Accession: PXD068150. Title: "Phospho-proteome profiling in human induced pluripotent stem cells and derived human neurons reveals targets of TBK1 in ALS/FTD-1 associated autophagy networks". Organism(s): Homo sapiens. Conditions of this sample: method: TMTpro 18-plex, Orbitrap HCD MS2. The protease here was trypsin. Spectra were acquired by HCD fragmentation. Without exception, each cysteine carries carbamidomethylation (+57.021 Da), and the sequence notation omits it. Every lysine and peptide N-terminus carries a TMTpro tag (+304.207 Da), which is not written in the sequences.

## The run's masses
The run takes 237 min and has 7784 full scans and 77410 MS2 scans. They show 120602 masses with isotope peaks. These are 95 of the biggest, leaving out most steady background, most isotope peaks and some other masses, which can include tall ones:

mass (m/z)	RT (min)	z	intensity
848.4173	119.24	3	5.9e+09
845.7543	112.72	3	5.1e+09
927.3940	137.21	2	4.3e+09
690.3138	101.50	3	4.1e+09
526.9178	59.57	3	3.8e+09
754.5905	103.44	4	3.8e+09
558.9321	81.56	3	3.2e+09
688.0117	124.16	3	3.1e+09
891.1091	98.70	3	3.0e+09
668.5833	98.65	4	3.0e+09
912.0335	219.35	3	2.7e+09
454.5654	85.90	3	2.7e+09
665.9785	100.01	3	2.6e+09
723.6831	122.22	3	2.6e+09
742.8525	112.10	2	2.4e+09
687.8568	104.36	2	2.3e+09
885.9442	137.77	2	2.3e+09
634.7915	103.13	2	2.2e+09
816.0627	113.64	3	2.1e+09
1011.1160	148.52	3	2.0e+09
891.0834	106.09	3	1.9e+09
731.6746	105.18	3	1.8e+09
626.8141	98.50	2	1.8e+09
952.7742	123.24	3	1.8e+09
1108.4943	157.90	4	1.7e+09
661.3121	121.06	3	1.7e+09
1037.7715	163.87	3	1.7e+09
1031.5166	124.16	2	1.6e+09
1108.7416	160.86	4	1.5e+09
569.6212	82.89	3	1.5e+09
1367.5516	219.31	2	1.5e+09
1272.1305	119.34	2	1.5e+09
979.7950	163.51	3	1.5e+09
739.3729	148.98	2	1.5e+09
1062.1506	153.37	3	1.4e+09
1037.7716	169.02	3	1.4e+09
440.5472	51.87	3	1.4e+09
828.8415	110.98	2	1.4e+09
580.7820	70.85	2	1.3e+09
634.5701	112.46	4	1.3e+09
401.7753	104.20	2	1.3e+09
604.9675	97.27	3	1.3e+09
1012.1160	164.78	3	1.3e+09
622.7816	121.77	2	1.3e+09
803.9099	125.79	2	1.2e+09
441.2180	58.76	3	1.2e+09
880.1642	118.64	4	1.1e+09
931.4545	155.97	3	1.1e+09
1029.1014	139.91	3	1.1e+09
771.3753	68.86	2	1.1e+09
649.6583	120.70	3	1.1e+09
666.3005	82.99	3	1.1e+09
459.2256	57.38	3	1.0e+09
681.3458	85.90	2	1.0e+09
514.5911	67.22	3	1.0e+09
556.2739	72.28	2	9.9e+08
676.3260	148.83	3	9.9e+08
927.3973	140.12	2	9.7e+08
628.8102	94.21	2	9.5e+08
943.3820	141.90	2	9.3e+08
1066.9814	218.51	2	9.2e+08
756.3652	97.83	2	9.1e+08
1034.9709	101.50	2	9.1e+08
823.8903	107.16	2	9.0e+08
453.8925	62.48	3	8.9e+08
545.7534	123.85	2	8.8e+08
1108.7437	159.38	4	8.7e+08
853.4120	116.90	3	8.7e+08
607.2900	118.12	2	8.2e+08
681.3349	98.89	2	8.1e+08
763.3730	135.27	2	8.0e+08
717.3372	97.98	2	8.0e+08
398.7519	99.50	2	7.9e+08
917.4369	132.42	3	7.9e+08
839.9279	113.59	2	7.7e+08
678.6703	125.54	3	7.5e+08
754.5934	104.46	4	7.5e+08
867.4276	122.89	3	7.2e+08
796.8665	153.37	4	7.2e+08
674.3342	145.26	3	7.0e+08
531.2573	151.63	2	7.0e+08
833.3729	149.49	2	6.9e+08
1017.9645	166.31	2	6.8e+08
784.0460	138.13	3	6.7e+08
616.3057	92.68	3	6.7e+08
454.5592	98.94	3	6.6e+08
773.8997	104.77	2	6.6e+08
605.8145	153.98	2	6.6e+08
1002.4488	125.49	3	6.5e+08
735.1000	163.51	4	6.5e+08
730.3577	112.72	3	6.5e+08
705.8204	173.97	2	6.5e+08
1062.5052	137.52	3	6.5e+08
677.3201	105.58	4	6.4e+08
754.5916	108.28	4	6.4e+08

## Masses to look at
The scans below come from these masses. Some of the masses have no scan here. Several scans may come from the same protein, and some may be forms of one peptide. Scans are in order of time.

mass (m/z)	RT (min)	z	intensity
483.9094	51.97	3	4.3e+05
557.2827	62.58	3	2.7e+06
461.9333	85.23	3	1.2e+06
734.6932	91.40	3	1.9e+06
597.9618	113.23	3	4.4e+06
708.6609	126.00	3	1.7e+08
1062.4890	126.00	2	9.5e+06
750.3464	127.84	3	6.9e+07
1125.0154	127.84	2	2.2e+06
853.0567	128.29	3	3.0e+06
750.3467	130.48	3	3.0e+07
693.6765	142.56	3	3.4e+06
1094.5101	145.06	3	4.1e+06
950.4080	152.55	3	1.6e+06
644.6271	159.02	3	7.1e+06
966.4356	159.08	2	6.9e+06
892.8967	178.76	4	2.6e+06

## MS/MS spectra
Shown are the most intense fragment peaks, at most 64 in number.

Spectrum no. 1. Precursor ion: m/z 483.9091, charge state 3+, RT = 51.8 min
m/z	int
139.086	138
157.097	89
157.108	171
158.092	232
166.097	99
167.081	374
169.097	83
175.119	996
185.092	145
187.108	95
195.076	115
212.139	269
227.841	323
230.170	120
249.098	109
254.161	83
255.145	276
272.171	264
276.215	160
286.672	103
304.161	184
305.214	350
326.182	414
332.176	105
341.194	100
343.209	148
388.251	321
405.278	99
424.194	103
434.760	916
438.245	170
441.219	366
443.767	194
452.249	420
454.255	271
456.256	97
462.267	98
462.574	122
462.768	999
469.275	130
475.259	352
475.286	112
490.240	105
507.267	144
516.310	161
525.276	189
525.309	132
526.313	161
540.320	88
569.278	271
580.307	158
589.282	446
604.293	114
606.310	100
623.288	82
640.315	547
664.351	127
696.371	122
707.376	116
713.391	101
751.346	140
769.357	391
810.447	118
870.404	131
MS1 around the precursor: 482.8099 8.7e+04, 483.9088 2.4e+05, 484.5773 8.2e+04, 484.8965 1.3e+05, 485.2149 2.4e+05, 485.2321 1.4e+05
Match: M(ox)QTEAQHER
Assignment confidence: 0.99
Protein: Serine/threonine-protein kinase TAO3 (TAOK3, Q9H2K8)
What each peak is: [(157.108, "y1-H2O"), (158.092, "y1-NH3"), (175.119, "y1"), (304.161, "y2"), (305.214, "whole tag"), (424.194, "y3-NH3"), (441.219, "y3"), (452.249, "b1"), (462.574, "p-CH4SO+++"), (516.310, "b2-CH4SO"), (569.278, "y4"), (580.307, "b2"), (623.288, "y5-NH3"), (640.315, "y5"), (751.346, "y6-H2O"), (769.357, "y6"), (870.404, "y7")]

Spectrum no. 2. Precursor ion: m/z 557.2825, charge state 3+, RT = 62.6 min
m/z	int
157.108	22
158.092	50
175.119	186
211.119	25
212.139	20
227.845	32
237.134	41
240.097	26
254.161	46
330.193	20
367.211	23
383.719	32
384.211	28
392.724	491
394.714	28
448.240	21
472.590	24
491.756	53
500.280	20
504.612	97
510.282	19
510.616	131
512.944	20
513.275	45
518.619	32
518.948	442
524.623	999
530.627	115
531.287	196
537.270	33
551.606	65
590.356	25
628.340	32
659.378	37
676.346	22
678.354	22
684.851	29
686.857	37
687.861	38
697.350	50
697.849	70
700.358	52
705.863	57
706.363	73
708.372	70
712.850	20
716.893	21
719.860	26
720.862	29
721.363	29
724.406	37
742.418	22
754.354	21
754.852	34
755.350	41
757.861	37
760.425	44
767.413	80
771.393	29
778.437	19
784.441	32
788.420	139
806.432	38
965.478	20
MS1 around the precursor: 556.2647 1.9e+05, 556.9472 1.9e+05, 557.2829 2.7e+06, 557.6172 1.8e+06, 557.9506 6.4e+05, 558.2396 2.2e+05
Match: RES(ph)EPRPTSAR
Assignment confidence: 0.99
Protein: Enoyl-CoA hydratase domain-containing protein 3, mitochondrial (ECHDC3, Q96DC8)
What each peak is: [(157.108, "y1-H2O"), (158.092, "y1-NH3"), (175.119, "y1"), (254.161, "int PR"), (330.193, "b3-H3PO4++"), (383.719, "y7-H2O++"), (384.211, "y7-NH3++"), (392.724, "y7++"), (394.714, "b4-H3PO4++"), (448.240, "y8-H2O++"), (491.756, "y9-H3PO4++"), (513.275, "y5-H2O"), (524.623, "p-H3PO4+++"), (531.287, "y5"), (551.606, "p-NH3+++"), (590.356, "b2"), (659.378, "b3-H3PO4"), (712.850, "b9++"), (767.413, "y7-NH3"), (784.441, "y7"), (788.420, "b4-H3PO4")]

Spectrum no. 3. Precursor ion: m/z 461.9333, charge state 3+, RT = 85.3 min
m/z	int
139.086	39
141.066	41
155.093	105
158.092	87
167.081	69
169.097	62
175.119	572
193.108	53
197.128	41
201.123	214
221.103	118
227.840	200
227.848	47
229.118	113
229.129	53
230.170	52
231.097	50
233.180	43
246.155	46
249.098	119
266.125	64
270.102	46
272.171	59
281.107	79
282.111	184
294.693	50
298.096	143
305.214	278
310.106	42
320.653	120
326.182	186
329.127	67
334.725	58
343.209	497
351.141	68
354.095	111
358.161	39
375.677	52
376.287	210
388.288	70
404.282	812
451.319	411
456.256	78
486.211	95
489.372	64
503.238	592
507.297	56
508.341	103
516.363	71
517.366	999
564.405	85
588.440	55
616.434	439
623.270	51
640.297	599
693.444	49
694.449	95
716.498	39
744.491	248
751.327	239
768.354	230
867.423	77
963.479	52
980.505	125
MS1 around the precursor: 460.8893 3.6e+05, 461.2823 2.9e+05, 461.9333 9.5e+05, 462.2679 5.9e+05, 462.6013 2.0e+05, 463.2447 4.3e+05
Match: VLVQHCPAR
Assignment confidence: 0.99
Protein: Lysine-specific demethylase 2A (KDM2A, Q9Y2K7)
What each peak is: [(158.092, "y1-NH3"), (169.097, "int PA"), (175.119, "y1"), (229.129, "y2-NH3"), (246.155, "y2"), (266.125, "int QH"), (270.102, "int HC-CO"), (298.096, "int HC"), (305.214, "whole tag"), (320.653, "y5++"), (326.182, "y3-NH3"), (329.127, "int CPA"), (343.209, "y3"), (376.287, "a1"), (404.282, "b1"), (456.256, "p-NH3+++"), (486.211, "y4-NH3"), (489.372, "a2"), (503.238, "y4"), (517.366, "b2"), (588.440, "a3"), (616.434, "b3"), (623.270, "y5-NH3"), (640.297, "y5"), (716.498, "a4"), (744.491, "b4"), (751.327, "y6-NH3"), (768.354, "y6"), (867.423, "y7"), (963.479, "y8-NH3"), (980.505, "y8")]

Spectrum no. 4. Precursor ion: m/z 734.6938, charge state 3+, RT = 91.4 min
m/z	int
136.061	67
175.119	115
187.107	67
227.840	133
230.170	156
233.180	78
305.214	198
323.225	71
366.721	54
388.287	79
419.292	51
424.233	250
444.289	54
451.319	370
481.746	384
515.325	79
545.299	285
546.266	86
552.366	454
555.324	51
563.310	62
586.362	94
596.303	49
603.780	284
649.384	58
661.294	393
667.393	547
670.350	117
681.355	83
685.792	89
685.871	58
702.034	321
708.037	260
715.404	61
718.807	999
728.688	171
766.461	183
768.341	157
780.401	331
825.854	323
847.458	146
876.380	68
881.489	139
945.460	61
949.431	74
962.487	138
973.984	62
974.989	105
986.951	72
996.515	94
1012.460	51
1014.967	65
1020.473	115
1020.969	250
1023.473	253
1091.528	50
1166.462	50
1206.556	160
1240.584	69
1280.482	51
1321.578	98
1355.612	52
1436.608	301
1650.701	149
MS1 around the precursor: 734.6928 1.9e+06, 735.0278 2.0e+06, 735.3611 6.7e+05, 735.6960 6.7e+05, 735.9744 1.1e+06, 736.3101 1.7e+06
Match: RAAEDDEDDDVDTK
Assignment confidence: 0.99
Protein: Prothymosin alpha (PTMA, P06454)
What each peak is: [(305.214, "whole tag"), (366.721, "b4++"), (424.233, "b5++"), (451.319, "y1"), (481.746, "b6++"), (515.325, "b2-NH3"), (546.266, "b7++"), (552.366, "y2"), (586.362, "b3-NH3"), (603.780, "b8++"), (649.384, "y3-H2O"), (661.294, "b9++"), (667.393, "y3"), (715.404, "b4-NH3"), (718.807, "b10++"), (728.688, "p-H2O+++"), (766.461, "y4"), (768.341, "b11++"), (825.854, "b12++"), (847.458, "b5"), (876.380, "b13++"), (881.489, "y5"), (945.460, "b6-NH3"), (962.487, "b6"), (996.515, "y6"), (1091.528, "b7"), (1206.556, "b8"), (1240.584, "y8"), (1321.578, "b9"), (1355.612, "y9"), (1436.608, "b10"), (1650.701, "b12")]

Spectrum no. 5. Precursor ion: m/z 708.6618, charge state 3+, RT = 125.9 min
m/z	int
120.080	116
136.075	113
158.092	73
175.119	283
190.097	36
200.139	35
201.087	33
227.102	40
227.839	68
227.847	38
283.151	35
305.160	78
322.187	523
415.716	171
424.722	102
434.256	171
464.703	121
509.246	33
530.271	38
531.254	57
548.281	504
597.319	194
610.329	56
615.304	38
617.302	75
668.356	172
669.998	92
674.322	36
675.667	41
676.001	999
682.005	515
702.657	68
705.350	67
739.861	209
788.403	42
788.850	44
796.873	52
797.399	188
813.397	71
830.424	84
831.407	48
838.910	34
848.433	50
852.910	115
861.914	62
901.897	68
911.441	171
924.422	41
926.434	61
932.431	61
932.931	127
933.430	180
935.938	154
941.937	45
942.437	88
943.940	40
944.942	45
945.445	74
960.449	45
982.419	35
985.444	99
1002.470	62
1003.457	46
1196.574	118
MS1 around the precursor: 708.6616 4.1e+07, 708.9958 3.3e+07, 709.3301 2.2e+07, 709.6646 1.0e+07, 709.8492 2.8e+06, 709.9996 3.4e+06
Match: EYAENIGDGRS(ph)PEFR
Assignment confidence: 0.99
Protein: Beta-catenin-like protein 1 (CTNNBL1, Q8WYA6)
What each peak is: [(120.080, "immonium F"), (136.075, "immonium Y"), (158.092, "y1-NH3"), (175.119, "y1"), (201.087, "int AE"), (227.102, "int PE"), (305.160, "y2-NH3"), (322.187, "y2"), (415.716, "y7-H3PO4++"), (434.256, "b1"), (464.703, "y7++"), (530.271, "y4-H2O"), (531.254, "y4-NH3"), (548.281, "y4"), (597.319, "b2"), (615.304, "y11-H3PO4++"), (617.302, "y5-H3PO4"), (668.356, "b3"), (676.001, "p-H3PO4+++"), (702.657, "p-H2O+++"), (705.350, "b10++"), (739.861, "b11-H3PO4++"), (788.850, "b11++"), (796.873, "y14-H3PO4++"), (797.399, "b4"), (830.424, "y7-H3PO4"), (852.910, "b13-H3PO4++"), (901.897, "b13++"), (911.441, "b5"), (945.445, "y8-H3PO4"), (1002.470, "y9-H3PO4"), (1196.574, "b8")]

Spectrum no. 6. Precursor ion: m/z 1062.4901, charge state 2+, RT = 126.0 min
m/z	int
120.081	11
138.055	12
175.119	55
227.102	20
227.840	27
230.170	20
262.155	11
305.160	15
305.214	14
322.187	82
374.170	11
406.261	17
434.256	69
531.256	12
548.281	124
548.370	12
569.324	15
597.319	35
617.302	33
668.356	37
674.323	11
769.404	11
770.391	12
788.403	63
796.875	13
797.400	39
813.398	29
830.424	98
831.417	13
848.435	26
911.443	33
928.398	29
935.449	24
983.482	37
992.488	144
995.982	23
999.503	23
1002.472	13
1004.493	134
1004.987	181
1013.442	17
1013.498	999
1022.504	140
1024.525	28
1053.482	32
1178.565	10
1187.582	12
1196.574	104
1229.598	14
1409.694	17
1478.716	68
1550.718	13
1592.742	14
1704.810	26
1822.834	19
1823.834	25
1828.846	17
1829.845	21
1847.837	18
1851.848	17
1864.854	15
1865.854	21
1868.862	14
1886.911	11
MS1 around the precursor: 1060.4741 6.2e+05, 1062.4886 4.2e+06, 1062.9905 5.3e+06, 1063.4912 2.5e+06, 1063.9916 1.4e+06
Same neutral mass as scan 5, at another charge and at about the same time. The peaks in common include scan 5's b2, b3, b4, b5, b8, y1, y2 and y4.
Match: EYAENIGDGRS(ph)PEFR
Assignment confidence: 0.99
Protein: Beta-catenin-like protein 1 (CTNNBL1, Q8WYA6)
What each peak is: [(120.081, "immonium F"), (175.119, "y1"), (227.102, "int PE"), (305.160, "y2-NH3"), (305.214, "whole tag"), (322.187, "y2"), (374.170, "int PEF"), (406.261, "a1"), (434.256, "b1"), (531.256, "y4-NH3"), (548.281, "y4"), (569.324, "a2"), (597.319, "b2"), (617.302, "y5-H3PO4"), (668.356, "b3"), (769.404, "a4"), (796.875, "y14-H3PO4++"), (797.400, "b4"), (830.424, "y7-H3PO4"), (911.443, "b5"), (928.398, "y7"), (1002.472, "y9-H3PO4"), (1013.498, "p-H3PO4++"), (1024.525, "b6"), (1053.482, "p-H2O++"), (1178.565, "b8-H2O"), (1196.574, "b8"), (1229.598, "y11-H3PO4"), (1409.694, "b10"), (1478.716, "b11-H3PO4"), (1592.742, "y14-H3PO4"), (1704.810, "b13-H3PO4")]

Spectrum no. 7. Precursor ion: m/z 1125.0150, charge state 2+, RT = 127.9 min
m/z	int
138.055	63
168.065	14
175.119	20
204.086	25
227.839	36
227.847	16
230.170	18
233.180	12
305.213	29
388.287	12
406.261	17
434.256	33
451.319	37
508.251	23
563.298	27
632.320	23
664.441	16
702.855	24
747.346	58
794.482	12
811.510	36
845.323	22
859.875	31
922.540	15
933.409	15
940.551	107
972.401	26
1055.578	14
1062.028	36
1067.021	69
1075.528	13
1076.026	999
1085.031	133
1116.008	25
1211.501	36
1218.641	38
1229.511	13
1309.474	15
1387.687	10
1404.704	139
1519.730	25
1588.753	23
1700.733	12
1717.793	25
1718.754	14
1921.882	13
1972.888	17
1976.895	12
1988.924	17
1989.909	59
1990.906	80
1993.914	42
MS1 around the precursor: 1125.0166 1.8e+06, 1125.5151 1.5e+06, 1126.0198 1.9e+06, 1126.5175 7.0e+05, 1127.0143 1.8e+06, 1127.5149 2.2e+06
Match: EES(ph)DGEYDEFGRK
Assignment confidence: 0.99
Protein: Zinc finger Ran-binding domain-containing protein 2 (ZRANB2, O95218)
What each peak is: [(305.213, "whole tag"), (406.261, "a1"), (434.256, "b1"), (451.319, "y1"), (563.298, "b2"), (632.320, "b3-H3PO4"), (664.441, "y3"), (702.855, "y9++"), (747.346, "b4-H3PO4"), (794.482, "y4-NH3"), (811.510, "y4"), (845.323, "b4"), (922.540, "y5-H2O"), (933.409, "b6-H3PO4"), (940.551, "y5"), (1055.578, "y6"), (1076.026, "p-H3PO4++"), (1116.008, "p-H2O++"), (1211.501, "b8-H3PO4"), (1218.641, "y7"), (1309.474, "b8"), (1387.687, "y9-NH3"), (1404.704, "y9"), (1519.730, "y10"), (1588.753, "y11-H3PO4"), (1700.733, "b12-H3PO4"), (1717.793, "y12-H3PO4")]

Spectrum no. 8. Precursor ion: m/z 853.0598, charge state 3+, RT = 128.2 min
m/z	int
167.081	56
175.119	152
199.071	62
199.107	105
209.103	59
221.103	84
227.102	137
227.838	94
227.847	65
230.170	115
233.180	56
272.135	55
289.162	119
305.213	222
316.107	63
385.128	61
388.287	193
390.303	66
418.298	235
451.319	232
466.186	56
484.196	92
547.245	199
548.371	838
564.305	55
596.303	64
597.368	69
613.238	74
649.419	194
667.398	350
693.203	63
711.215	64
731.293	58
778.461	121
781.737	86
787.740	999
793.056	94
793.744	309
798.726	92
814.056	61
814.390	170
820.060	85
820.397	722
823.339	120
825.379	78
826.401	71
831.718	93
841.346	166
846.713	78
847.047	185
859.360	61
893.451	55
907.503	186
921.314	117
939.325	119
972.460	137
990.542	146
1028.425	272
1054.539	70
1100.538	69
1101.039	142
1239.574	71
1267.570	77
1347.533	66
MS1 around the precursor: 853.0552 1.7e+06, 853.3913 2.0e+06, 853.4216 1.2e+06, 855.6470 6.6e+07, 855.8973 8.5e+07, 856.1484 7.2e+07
Match: LPPRQPTVAS(ph)PAES(ph)DEENR
Assignment confidence: 0.90
Protein: DNA-binding protein SATB1 (SATB1, Q01826)
What each peak is: [(175.119, "y1"), (272.135, "y2-NH3"), (289.162, "y2"), (305.213, "whole tag"), (390.303, "a1"), (418.298, "b1"), (466.186, "y8-H3PO4++"), (547.245, "y4"), (597.368, "b8++"), (667.398, "b10-H3PO4++"), (731.293, "y6-H3PO4"), (820.397, "p-H3PO4+++"), (847.047, "p-H2O+++"), (1028.425, "y9-H3PO4")]

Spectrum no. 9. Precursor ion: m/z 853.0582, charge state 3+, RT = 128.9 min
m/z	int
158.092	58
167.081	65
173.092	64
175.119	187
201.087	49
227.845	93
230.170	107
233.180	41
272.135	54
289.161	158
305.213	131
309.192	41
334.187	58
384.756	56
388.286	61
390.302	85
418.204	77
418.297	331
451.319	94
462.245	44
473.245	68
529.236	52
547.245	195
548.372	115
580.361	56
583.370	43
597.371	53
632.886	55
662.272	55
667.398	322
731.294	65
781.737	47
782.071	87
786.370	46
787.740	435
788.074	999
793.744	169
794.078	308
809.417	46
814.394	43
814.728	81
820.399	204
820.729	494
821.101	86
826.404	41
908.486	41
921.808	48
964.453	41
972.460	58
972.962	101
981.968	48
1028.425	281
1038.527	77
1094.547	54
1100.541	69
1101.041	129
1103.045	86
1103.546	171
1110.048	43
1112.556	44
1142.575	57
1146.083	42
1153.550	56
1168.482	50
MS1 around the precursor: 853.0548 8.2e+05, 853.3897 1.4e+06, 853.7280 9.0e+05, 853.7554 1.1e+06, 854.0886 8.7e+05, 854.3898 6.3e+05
The same precursor as scan 8. The peaks in common include that scan's b1, b8++, y1, y2 and y4.
Match: LPPRQPTVAS(ph)PAES(ph)DEENR
Assignment confidence: 0.99
Protein: DNA-binding protein SATB1 (SATB1, Q01826)
What each peak is: [(158.092, "y1-NH3"), (175.119, "y1"), (272.135, "y2-NH3"), (289.161, "y2"), (305.213, "whole tag"), (384.756, "b4++"), (390.302, "a1"), (418.204, "y3"), (418.297, "b1"), (529.236, "y4-H2O"), (547.245, "y4"), (597.371, "b8++"), (632.886, "b9++"), (662.272, "y5"), (667.398, "b10-H3PO4++"), (731.294, "y6-H3PO4"), (820.399, "p-H3PO4+++"), (820.729, "p-H3PO4+++ M+1"), (1028.425, "y9-H3PO4")]

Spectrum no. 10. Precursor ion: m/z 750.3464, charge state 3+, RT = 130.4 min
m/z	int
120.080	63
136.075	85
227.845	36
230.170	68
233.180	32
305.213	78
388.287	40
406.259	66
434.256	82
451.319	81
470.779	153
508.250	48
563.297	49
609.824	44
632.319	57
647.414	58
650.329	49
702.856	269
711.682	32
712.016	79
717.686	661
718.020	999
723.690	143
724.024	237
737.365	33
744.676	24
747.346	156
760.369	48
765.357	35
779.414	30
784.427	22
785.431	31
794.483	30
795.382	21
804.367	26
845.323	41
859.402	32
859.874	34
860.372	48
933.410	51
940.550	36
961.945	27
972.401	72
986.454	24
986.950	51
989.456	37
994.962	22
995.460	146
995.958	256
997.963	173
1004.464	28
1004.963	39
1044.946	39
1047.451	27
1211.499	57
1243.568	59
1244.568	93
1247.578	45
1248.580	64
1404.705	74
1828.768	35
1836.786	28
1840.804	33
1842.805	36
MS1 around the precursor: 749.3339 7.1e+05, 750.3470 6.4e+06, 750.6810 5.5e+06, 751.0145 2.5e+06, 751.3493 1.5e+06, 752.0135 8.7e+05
Same neutral mass as scan 7, at another charge, but 3 min later. Shared peaks include scan 7's b1, b2, b4, y1, y5, y9 and y9++.
Match: EES(ph)DGEYDEFGRK
Assignment confidence: 0.99
Protein: Zinc finger Ran-binding domain-containing protein 2 (ZRANB2, O95218)
What each peak is: [(120.080, "immonium F"), (136.075, "immonium Y"), (305.213, "whole tag"), (406.259, "y4++"), (434.256, "b1"), (451.319, "y1"), (470.779, "y5++"), (563.297, "b2"), (609.824, "y7++"), (632.319, "b3-H3PO4"), (647.414, "y3-NH3"), (702.856, "y9++"), (717.686, "p-H3PO4+++"), (718.020, "p-H3PO4+++ M+1"), (744.676, "p-NH3+++"), (747.346, "b4-H3PO4"), (760.369, "y10++"), (794.483, "y4-NH3"), (804.367, "b5-H3PO4"), (845.323, "b4"), (859.402, "y12-H3PO4++"), (933.410, "b6-H3PO4"), (940.550, "y5"), (1211.499, "b8-H3PO4"), (1404.705, "y9")]

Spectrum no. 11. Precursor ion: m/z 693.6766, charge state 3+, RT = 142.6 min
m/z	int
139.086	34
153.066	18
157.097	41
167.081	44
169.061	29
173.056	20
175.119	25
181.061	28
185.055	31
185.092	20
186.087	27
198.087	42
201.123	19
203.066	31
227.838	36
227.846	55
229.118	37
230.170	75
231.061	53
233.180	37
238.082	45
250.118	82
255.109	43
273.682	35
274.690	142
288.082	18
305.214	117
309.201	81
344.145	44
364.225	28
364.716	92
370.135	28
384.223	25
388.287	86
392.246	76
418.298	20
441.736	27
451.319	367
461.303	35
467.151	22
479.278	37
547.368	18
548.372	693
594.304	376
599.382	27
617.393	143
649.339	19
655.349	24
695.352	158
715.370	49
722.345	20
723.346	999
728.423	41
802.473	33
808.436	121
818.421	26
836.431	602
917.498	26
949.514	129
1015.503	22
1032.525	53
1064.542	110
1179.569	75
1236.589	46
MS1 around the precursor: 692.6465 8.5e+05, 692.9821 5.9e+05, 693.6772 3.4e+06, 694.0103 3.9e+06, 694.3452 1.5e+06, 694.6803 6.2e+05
Match: none found

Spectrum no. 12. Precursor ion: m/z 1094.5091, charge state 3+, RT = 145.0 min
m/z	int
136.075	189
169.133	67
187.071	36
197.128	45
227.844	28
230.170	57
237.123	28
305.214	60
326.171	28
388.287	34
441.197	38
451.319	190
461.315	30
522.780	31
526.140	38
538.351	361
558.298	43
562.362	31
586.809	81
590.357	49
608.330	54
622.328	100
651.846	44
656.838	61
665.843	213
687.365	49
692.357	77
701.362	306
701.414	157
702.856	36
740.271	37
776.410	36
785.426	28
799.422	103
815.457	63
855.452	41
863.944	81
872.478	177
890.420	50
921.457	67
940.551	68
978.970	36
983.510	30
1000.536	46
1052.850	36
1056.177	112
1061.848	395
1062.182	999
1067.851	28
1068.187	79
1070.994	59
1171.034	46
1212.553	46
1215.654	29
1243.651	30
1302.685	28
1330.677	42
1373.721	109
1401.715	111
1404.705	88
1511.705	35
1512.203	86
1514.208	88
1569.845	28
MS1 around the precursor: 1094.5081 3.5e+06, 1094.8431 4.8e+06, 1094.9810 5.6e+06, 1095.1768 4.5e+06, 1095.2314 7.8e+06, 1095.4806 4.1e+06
Relative to scan 10, the neutral mass is about 1032.49 Da heavier. Shared peaks include that scan's y1, y5, y9 and y9++.
Match: ENVEYIEREES(ph)DGEYDEFGRK
Assignment confidence: 0.55
Alternative assignments: another sequence or form (0.45)
Protein: Zinc finger Ran-binding domain-containing protein 2 (ZRANB2, O95218), if the peptide is right
What each peak is: [(136.075, "immonium Y"), (305.214, "whole tag"), (451.319, "y1"), (702.856, "y9++"), (776.410, "b4"), (890.420, "b12-H3PO4++"), (921.457, "b5-H2O"), (940.551, "y5"), (1061.848, "p-H3PO4+++"), (1062.182, "p-H3PO4+++ M+1"), (1404.705, "y9")]

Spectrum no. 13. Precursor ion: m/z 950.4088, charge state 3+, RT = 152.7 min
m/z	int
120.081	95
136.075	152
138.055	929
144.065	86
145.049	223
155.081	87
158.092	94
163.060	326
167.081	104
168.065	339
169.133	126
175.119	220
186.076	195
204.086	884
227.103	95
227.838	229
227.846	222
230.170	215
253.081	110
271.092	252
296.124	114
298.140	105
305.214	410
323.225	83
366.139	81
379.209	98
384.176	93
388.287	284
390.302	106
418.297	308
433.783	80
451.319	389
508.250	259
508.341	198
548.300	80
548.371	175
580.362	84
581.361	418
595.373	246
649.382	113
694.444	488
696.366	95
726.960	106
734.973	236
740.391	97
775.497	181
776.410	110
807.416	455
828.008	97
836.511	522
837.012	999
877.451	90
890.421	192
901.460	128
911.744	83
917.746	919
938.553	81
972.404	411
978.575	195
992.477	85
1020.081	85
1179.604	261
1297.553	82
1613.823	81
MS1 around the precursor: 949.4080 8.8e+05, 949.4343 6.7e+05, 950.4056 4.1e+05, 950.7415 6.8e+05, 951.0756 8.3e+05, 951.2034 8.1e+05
Match: ENVEYIEREES(ph)DGEYDEFGR
Assignment confidence: 0.60
Alternative assignments: ENVEY(ph)IEREESDGEYDEFGR (0.30)
The fragments leave the site open.
Protein: Zinc finger Ran-binding domain-containing protein 2 (ZRANB2, O95218)
What each peak is under the best match: [(120.081, "immonium F"), (136.075, "immonium Y"), (158.092, "y1-NH3"), (175.119, "y1"), (305.214, "whole tag"), (379.209, "y3"), (508.250, "y4"), (548.300, "b2"), (776.410, "b4"), (890.421, "b12-H3PO4++"), (917.746, "p-H3PO4+++"), (972.404, "y8")]

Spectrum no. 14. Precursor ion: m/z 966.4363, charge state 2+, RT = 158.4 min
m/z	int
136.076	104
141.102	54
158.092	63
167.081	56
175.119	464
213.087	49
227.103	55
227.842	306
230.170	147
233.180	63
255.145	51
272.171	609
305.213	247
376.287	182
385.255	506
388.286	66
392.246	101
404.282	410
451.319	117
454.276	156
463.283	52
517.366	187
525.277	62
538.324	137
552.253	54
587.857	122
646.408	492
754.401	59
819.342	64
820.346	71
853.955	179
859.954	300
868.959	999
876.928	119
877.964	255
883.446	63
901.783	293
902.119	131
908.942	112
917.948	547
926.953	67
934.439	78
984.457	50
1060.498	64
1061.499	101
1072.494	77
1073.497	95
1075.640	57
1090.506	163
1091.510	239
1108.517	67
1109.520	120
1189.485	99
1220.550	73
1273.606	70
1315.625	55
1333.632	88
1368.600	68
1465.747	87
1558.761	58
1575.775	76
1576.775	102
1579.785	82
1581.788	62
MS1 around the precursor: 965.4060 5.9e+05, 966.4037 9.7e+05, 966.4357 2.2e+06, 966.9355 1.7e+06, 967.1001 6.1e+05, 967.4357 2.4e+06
Match: VIEPPAAS(ph)CPSS(ph)PR
Assignment confidence: 0.75
Alternative assignments: VIEPPAAS(ph)CPS(ph)SPR (0.10); another sequence or form (0.15)
The fragments leave the site open.
Protein: Ral guanine nucleotide dissociation stimulator-like 3 (RGL3, Q3MIN7)
What each peak is under the best match: [(158.092, "y1-NH3"), (175.119, "y1"), (255.145, "y2-NH3"), (272.171, "y2"), (305.213, "whole tag"), (376.287, "a1"), (404.282, "b1"), (517.366, "b2"), (525.277, "y5-H3PO4"), (646.408, "b3")]

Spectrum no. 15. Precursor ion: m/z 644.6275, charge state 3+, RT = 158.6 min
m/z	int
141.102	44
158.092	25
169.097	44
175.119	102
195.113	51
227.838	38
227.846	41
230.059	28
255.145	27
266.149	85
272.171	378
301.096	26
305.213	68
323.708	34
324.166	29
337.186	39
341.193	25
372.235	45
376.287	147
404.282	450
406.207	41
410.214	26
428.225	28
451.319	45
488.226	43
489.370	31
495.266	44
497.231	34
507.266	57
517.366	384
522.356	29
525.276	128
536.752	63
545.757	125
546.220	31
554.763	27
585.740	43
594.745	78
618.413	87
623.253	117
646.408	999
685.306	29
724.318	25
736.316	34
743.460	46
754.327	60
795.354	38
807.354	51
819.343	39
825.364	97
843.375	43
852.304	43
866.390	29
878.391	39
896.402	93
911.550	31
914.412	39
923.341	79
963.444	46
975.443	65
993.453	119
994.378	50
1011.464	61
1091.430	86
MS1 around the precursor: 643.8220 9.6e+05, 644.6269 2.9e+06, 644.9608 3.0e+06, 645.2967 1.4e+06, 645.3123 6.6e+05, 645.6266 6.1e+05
Match: VIEPPAAS(ph)CPSS(ph)PR
Assignment confidence: 0.95
Protein: Ral guanine nucleotide dissociation stimulator-like 3 (RGL3, Q3MIN7)
What each peak is: [(141.102, "int PA-CO"), (158.092, "y1-NH3"), (169.097, "int PA"), (175.119, "y1"), (195.113, "int PP"), (255.145, "y2-NH3"), (266.149, "int PPA"), (272.171, "y2"), (305.213, "whole tag"), (337.186, "int PPAA"), (341.193, "y3-H3PO4"), (376.287, "a1"), (404.282, "b1"), (428.225, "y4-H3PO4"), (489.370, "a2"), (517.366, "b2"), (525.276, "y5-H3PO4"), (546.220, "y10-H3PO4++"), (594.745, "y11-H3PO4++"), (618.413, "a3"), (623.253, "y5"), (646.408, "b3"), (685.306, "y6-H3PO4"), (743.460, "b4"), (852.304, "y7-H3PO4"), (911.550, "b6"), (923.341, "y8-H3PO4"), (994.378, "y9-H3PO4"), (1091.430, "y10-H3PO4")]

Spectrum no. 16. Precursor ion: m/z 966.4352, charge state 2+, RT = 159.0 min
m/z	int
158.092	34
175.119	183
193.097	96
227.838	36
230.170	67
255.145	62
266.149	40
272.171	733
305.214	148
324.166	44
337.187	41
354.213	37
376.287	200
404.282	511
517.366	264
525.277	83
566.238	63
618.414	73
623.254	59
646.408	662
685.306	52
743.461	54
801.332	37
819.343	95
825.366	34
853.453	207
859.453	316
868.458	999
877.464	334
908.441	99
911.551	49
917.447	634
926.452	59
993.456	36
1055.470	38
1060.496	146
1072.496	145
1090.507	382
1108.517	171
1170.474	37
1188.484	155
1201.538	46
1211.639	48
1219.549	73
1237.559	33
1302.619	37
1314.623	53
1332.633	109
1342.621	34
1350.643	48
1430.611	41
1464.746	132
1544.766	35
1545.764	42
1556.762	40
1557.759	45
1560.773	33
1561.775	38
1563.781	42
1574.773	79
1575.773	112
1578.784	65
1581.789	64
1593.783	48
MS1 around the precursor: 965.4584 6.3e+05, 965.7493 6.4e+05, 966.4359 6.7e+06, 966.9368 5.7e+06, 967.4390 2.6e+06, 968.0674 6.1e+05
Same neutral mass as scan 15, at another charge and at about the same time. Shared peaks include scan 15's b1, b2, b3, b4, b6, y1, y2 and y5.
Match: VIEPPAAS(ph)CPSS(ph)PR
Assignment confidence: 0.95
Alternative assignments: VIEPPAAS(ph)CPS(ph)SPR (0.05)
The fragments leave the site open.
Protein: Ral guanine nucleotide dissociation stimulator-like 3 (RGL3, Q3MIN7)
What each peak is under the best match: [(158.092, "y1-NH3"), (175.119, "y1"), (255.145, "y2-NH3"), (266.149, "int PPA"), (272.171, "y2"), (305.214, "whole tag"), (337.187, "int PPAA"), (376.287, "a1"), (404.282, "b1"), (517.366, "b2"), (525.277, "y5-H3PO4"), (618.414, "a3"), (623.254, "y5"), (646.408, "b3"), (685.306, "y6-H3PO4"), (743.461, "b4"), (911.551, "b6"), (917.447, "p-H3PO4++"), (1188.484, "y11-H3PO4"), (1211.639, "b9-H3PO4"), (1430.611, "y13-H3PO4")]

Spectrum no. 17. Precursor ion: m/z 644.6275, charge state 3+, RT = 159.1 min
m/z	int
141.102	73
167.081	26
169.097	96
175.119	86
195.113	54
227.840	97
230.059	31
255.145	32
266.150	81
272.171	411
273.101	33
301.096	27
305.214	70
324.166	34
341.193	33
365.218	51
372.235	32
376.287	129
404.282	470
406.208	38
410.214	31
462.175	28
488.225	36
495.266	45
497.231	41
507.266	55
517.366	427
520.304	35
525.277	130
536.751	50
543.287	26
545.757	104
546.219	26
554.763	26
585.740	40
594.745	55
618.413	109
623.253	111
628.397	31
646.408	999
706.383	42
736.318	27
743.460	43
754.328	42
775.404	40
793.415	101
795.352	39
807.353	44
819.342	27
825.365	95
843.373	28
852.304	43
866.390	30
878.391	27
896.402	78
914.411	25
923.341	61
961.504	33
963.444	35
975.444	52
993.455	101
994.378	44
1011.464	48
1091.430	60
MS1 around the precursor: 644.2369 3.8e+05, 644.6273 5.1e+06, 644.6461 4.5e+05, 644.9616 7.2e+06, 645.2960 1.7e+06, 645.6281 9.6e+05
Same precursor as scan 15. Recurring here: scan 15's b1, b2, b3, b4, y1, y2 and y5.
Match: VIEPPAAS(ph)CPSS(ph)PR
Assignment confidence: 0.95
Protein: Ral guanine nucleotide dissociation stimulator-like 3 (RGL3, Q3MIN7)
What each peak is: [(141.102, "int PA-CO"), (169.097, "int PA"), (175.119, "y1"), (195.113, "int PP"), (255.145, "y2-NH3"), (266.150, "int PPA"), (272.171, "y2"), (305.214, "whole tag"), (341.193, "y3-H3PO4"), (376.287, "a1"), (404.282, "b1"), (462.175, "y8-H3PO4++"), (517.366, "b2"), (525.277, "y5-H3PO4"), (546.219, "y10-H3PO4++"), (594.745, "y11-H3PO4++"), (618.413, "a3"), (623.253, "y5"), (628.397, "b3-H2O"), (646.408, "b3"), (743.460, "b4"), (852.304, "y7-H3PO4"), (923.341, "y8-H3PO4"), (994.378, "y9-H3PO4"), (1091.430, "y10-H3PO4")]

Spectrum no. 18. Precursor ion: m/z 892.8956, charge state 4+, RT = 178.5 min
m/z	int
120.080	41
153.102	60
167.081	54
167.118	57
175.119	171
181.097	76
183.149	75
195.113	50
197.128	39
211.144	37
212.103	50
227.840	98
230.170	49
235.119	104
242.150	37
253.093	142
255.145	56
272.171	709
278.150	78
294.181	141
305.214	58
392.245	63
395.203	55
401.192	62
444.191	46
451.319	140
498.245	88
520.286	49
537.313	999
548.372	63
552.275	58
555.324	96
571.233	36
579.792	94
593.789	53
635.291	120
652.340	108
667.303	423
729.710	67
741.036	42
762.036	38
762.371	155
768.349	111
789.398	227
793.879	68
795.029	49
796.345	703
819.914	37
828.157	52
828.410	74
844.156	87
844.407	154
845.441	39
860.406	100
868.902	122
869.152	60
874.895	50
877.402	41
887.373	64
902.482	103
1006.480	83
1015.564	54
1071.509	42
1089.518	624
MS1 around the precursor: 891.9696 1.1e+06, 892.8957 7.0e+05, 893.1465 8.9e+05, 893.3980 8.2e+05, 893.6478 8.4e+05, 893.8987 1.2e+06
Match: SCDEPLT(ph)PPPHS(ph)PTSM(ox)LQLIHDPVS(ph)PR
Assignment confidence: 0.75
Alternative assignments: SCDEPLT(ph)PPPHSPTS(ph)M(ox)LQLIHDPVS(ph)PR (0.10)
The fragments leave the site open.
Protein: Lysine-specific demethylase 2A (KDM2A, Q9Y2K7)
What each peak is under the best match: [(167.118, "int PP-CO"), (175.119, "y1"), (183.149, "int PL-CO"), (195.113, "int PP"), (197.128, "int PV"), (211.144, "int PL"), (235.119, "int PH"), (242.150, "int LQ"), (253.093, "int HD"), (255.145, "y2-NH3"), (272.171, "y2"), (305.214, "whole tag"), (392.245, "b1"), (395.203, "y7-H3PO4++"), (444.191, "y7++"), (537.313, "y5-H3PO4"), (552.275, "b2"), (635.291, "y5"), (652.340, "y6-H3PO4"), (667.303, "b3"), (768.349, "a4"), (789.398, "y7-H3PO4"), (796.345, "b4"), (887.373, "y7"), (902.482, "y8-H3PO4"), (1006.480, "b6"), (1015.564, "y9-H3PO4"), (1089.518, "b7-H3PO4")]

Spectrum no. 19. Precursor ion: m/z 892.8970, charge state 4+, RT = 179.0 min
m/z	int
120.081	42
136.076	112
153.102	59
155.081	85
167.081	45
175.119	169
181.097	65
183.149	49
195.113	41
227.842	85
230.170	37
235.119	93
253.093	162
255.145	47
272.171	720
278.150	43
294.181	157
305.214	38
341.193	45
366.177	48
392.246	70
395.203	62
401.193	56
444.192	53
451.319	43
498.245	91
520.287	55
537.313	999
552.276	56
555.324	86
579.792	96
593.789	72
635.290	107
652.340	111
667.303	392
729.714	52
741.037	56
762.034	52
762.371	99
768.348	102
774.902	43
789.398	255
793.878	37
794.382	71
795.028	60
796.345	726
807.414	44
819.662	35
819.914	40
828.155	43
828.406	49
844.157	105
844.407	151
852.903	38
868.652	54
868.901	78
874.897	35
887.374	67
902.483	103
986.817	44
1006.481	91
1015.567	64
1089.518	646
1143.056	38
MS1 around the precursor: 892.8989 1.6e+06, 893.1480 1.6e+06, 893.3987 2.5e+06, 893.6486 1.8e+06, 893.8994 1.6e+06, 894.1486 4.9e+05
Match: SCDEPLT(ph)PPPHS(ph)PTSM(ox)LQLIHDPVS(ph)PR
Assignment confidence: 0.75
Alternative assignments: SCDEPLT(ph)PPPHSPTS(ph)M(ox)LQLIHDPVS(ph)PR (0.10)
The fragments leave the site open.
Protein: Lysine-specific demethylase 2A (KDM2A, Q9Y2K7)
What each peak is under the best match: [(175.119, "y1"), (195.113, "int PP"), (235.119, "int PH"), (253.093, "int HD"), (255.145, "y2-NH3"), (272.171, "y2"), (305.214, "whole tag"), (341.193, "y3-H3PO4"), (366.177, "int IHD"), (392.246, "b1"), (395.203, "y7-H3PO4++"), (444.192, "y7++"), (537.313, "y5-H3PO4"), (552.276, "b2"), (635.290, "y5"), (652.340, "y6-H3PO4"), (667.303, "b3"), (768.348, "a4"), (789.398, "y7-H3PO4"), (796.345, "b4"), (887.374, "y7"), (902.483, "y8-H3PO4"), (1006.481, "b6"), (1015.567, "y9-H3PO4"), (1089.518, "b7-H3PO4")]

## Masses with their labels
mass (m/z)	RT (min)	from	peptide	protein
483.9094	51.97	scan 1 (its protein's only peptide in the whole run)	M(ox)QTEAQHER	TAOK3 (rests on one peptide)
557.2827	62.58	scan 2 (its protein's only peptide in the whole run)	RES(ph)EPRPTSAR	ECHDC3 (rests on one peptide)
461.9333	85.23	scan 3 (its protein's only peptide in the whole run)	VLVQHCPAR	KDM2A (rests on one peptide)
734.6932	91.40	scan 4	RAAEDDEDDDVDTK	PTMA
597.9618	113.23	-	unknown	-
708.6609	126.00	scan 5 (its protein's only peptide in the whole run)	EYAENIGDGRS(ph)PEFR	CTNNBL1 (rests on one peptide)
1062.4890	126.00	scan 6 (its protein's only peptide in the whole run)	EYAENIGDGRS(ph)PEFR	CTNNBL1 (rests on one peptide)
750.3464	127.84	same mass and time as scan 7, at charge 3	EES(ph)DGEYDEFGRK	ZRANB2
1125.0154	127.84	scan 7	EES(ph)DGEYDEFGRK	ZRANB2
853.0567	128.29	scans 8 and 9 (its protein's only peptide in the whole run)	LPPRQPTVAS(ph)PAES(ph)DEENR	SATB1 (rests on one peptide)
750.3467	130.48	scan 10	EES(ph)DGEYDEFGRK	ZRANB2
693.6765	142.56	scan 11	unknown	-
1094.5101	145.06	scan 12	ENVEYIEREES(ph)DGEYDEFGRK (uncertain)	ZRANB2, if the peptide is right
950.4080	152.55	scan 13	ENVEYIEREES(ph)DGEYDEFGR (site uncertain)	ZRANB2
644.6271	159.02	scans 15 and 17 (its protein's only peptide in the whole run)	VIEPPAAS(ph)CPSS(ph)PR	RGL3 (rests on one peptide)
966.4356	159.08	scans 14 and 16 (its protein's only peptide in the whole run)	VIEPPAAS(ph)CPSS(ph)PR (site uncertain)	RGL3 (rests on one peptide)
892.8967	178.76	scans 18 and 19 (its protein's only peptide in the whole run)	SCDEPLT(ph)PPPHS(ph)PTSM(ox)LQLIHDPVS(ph)PR (site uncertain)	KDM2A (rests on one peptide)

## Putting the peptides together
- Scans 3, 18 and 19: 2 peptides of Lysine-specific demethylase 2A (KDM2A, Q9Y2K7). These scans cover residues 707-733 and 835-843 of its 1162 residues.
- Scans 7, 10 and 13: 2 peptides of Zinc finger Ran-binding domain-containing protein 2 (ZRANB2, O95218). These scans cover residues 110-130 of its 330 residues. Scan 12 may belong here too.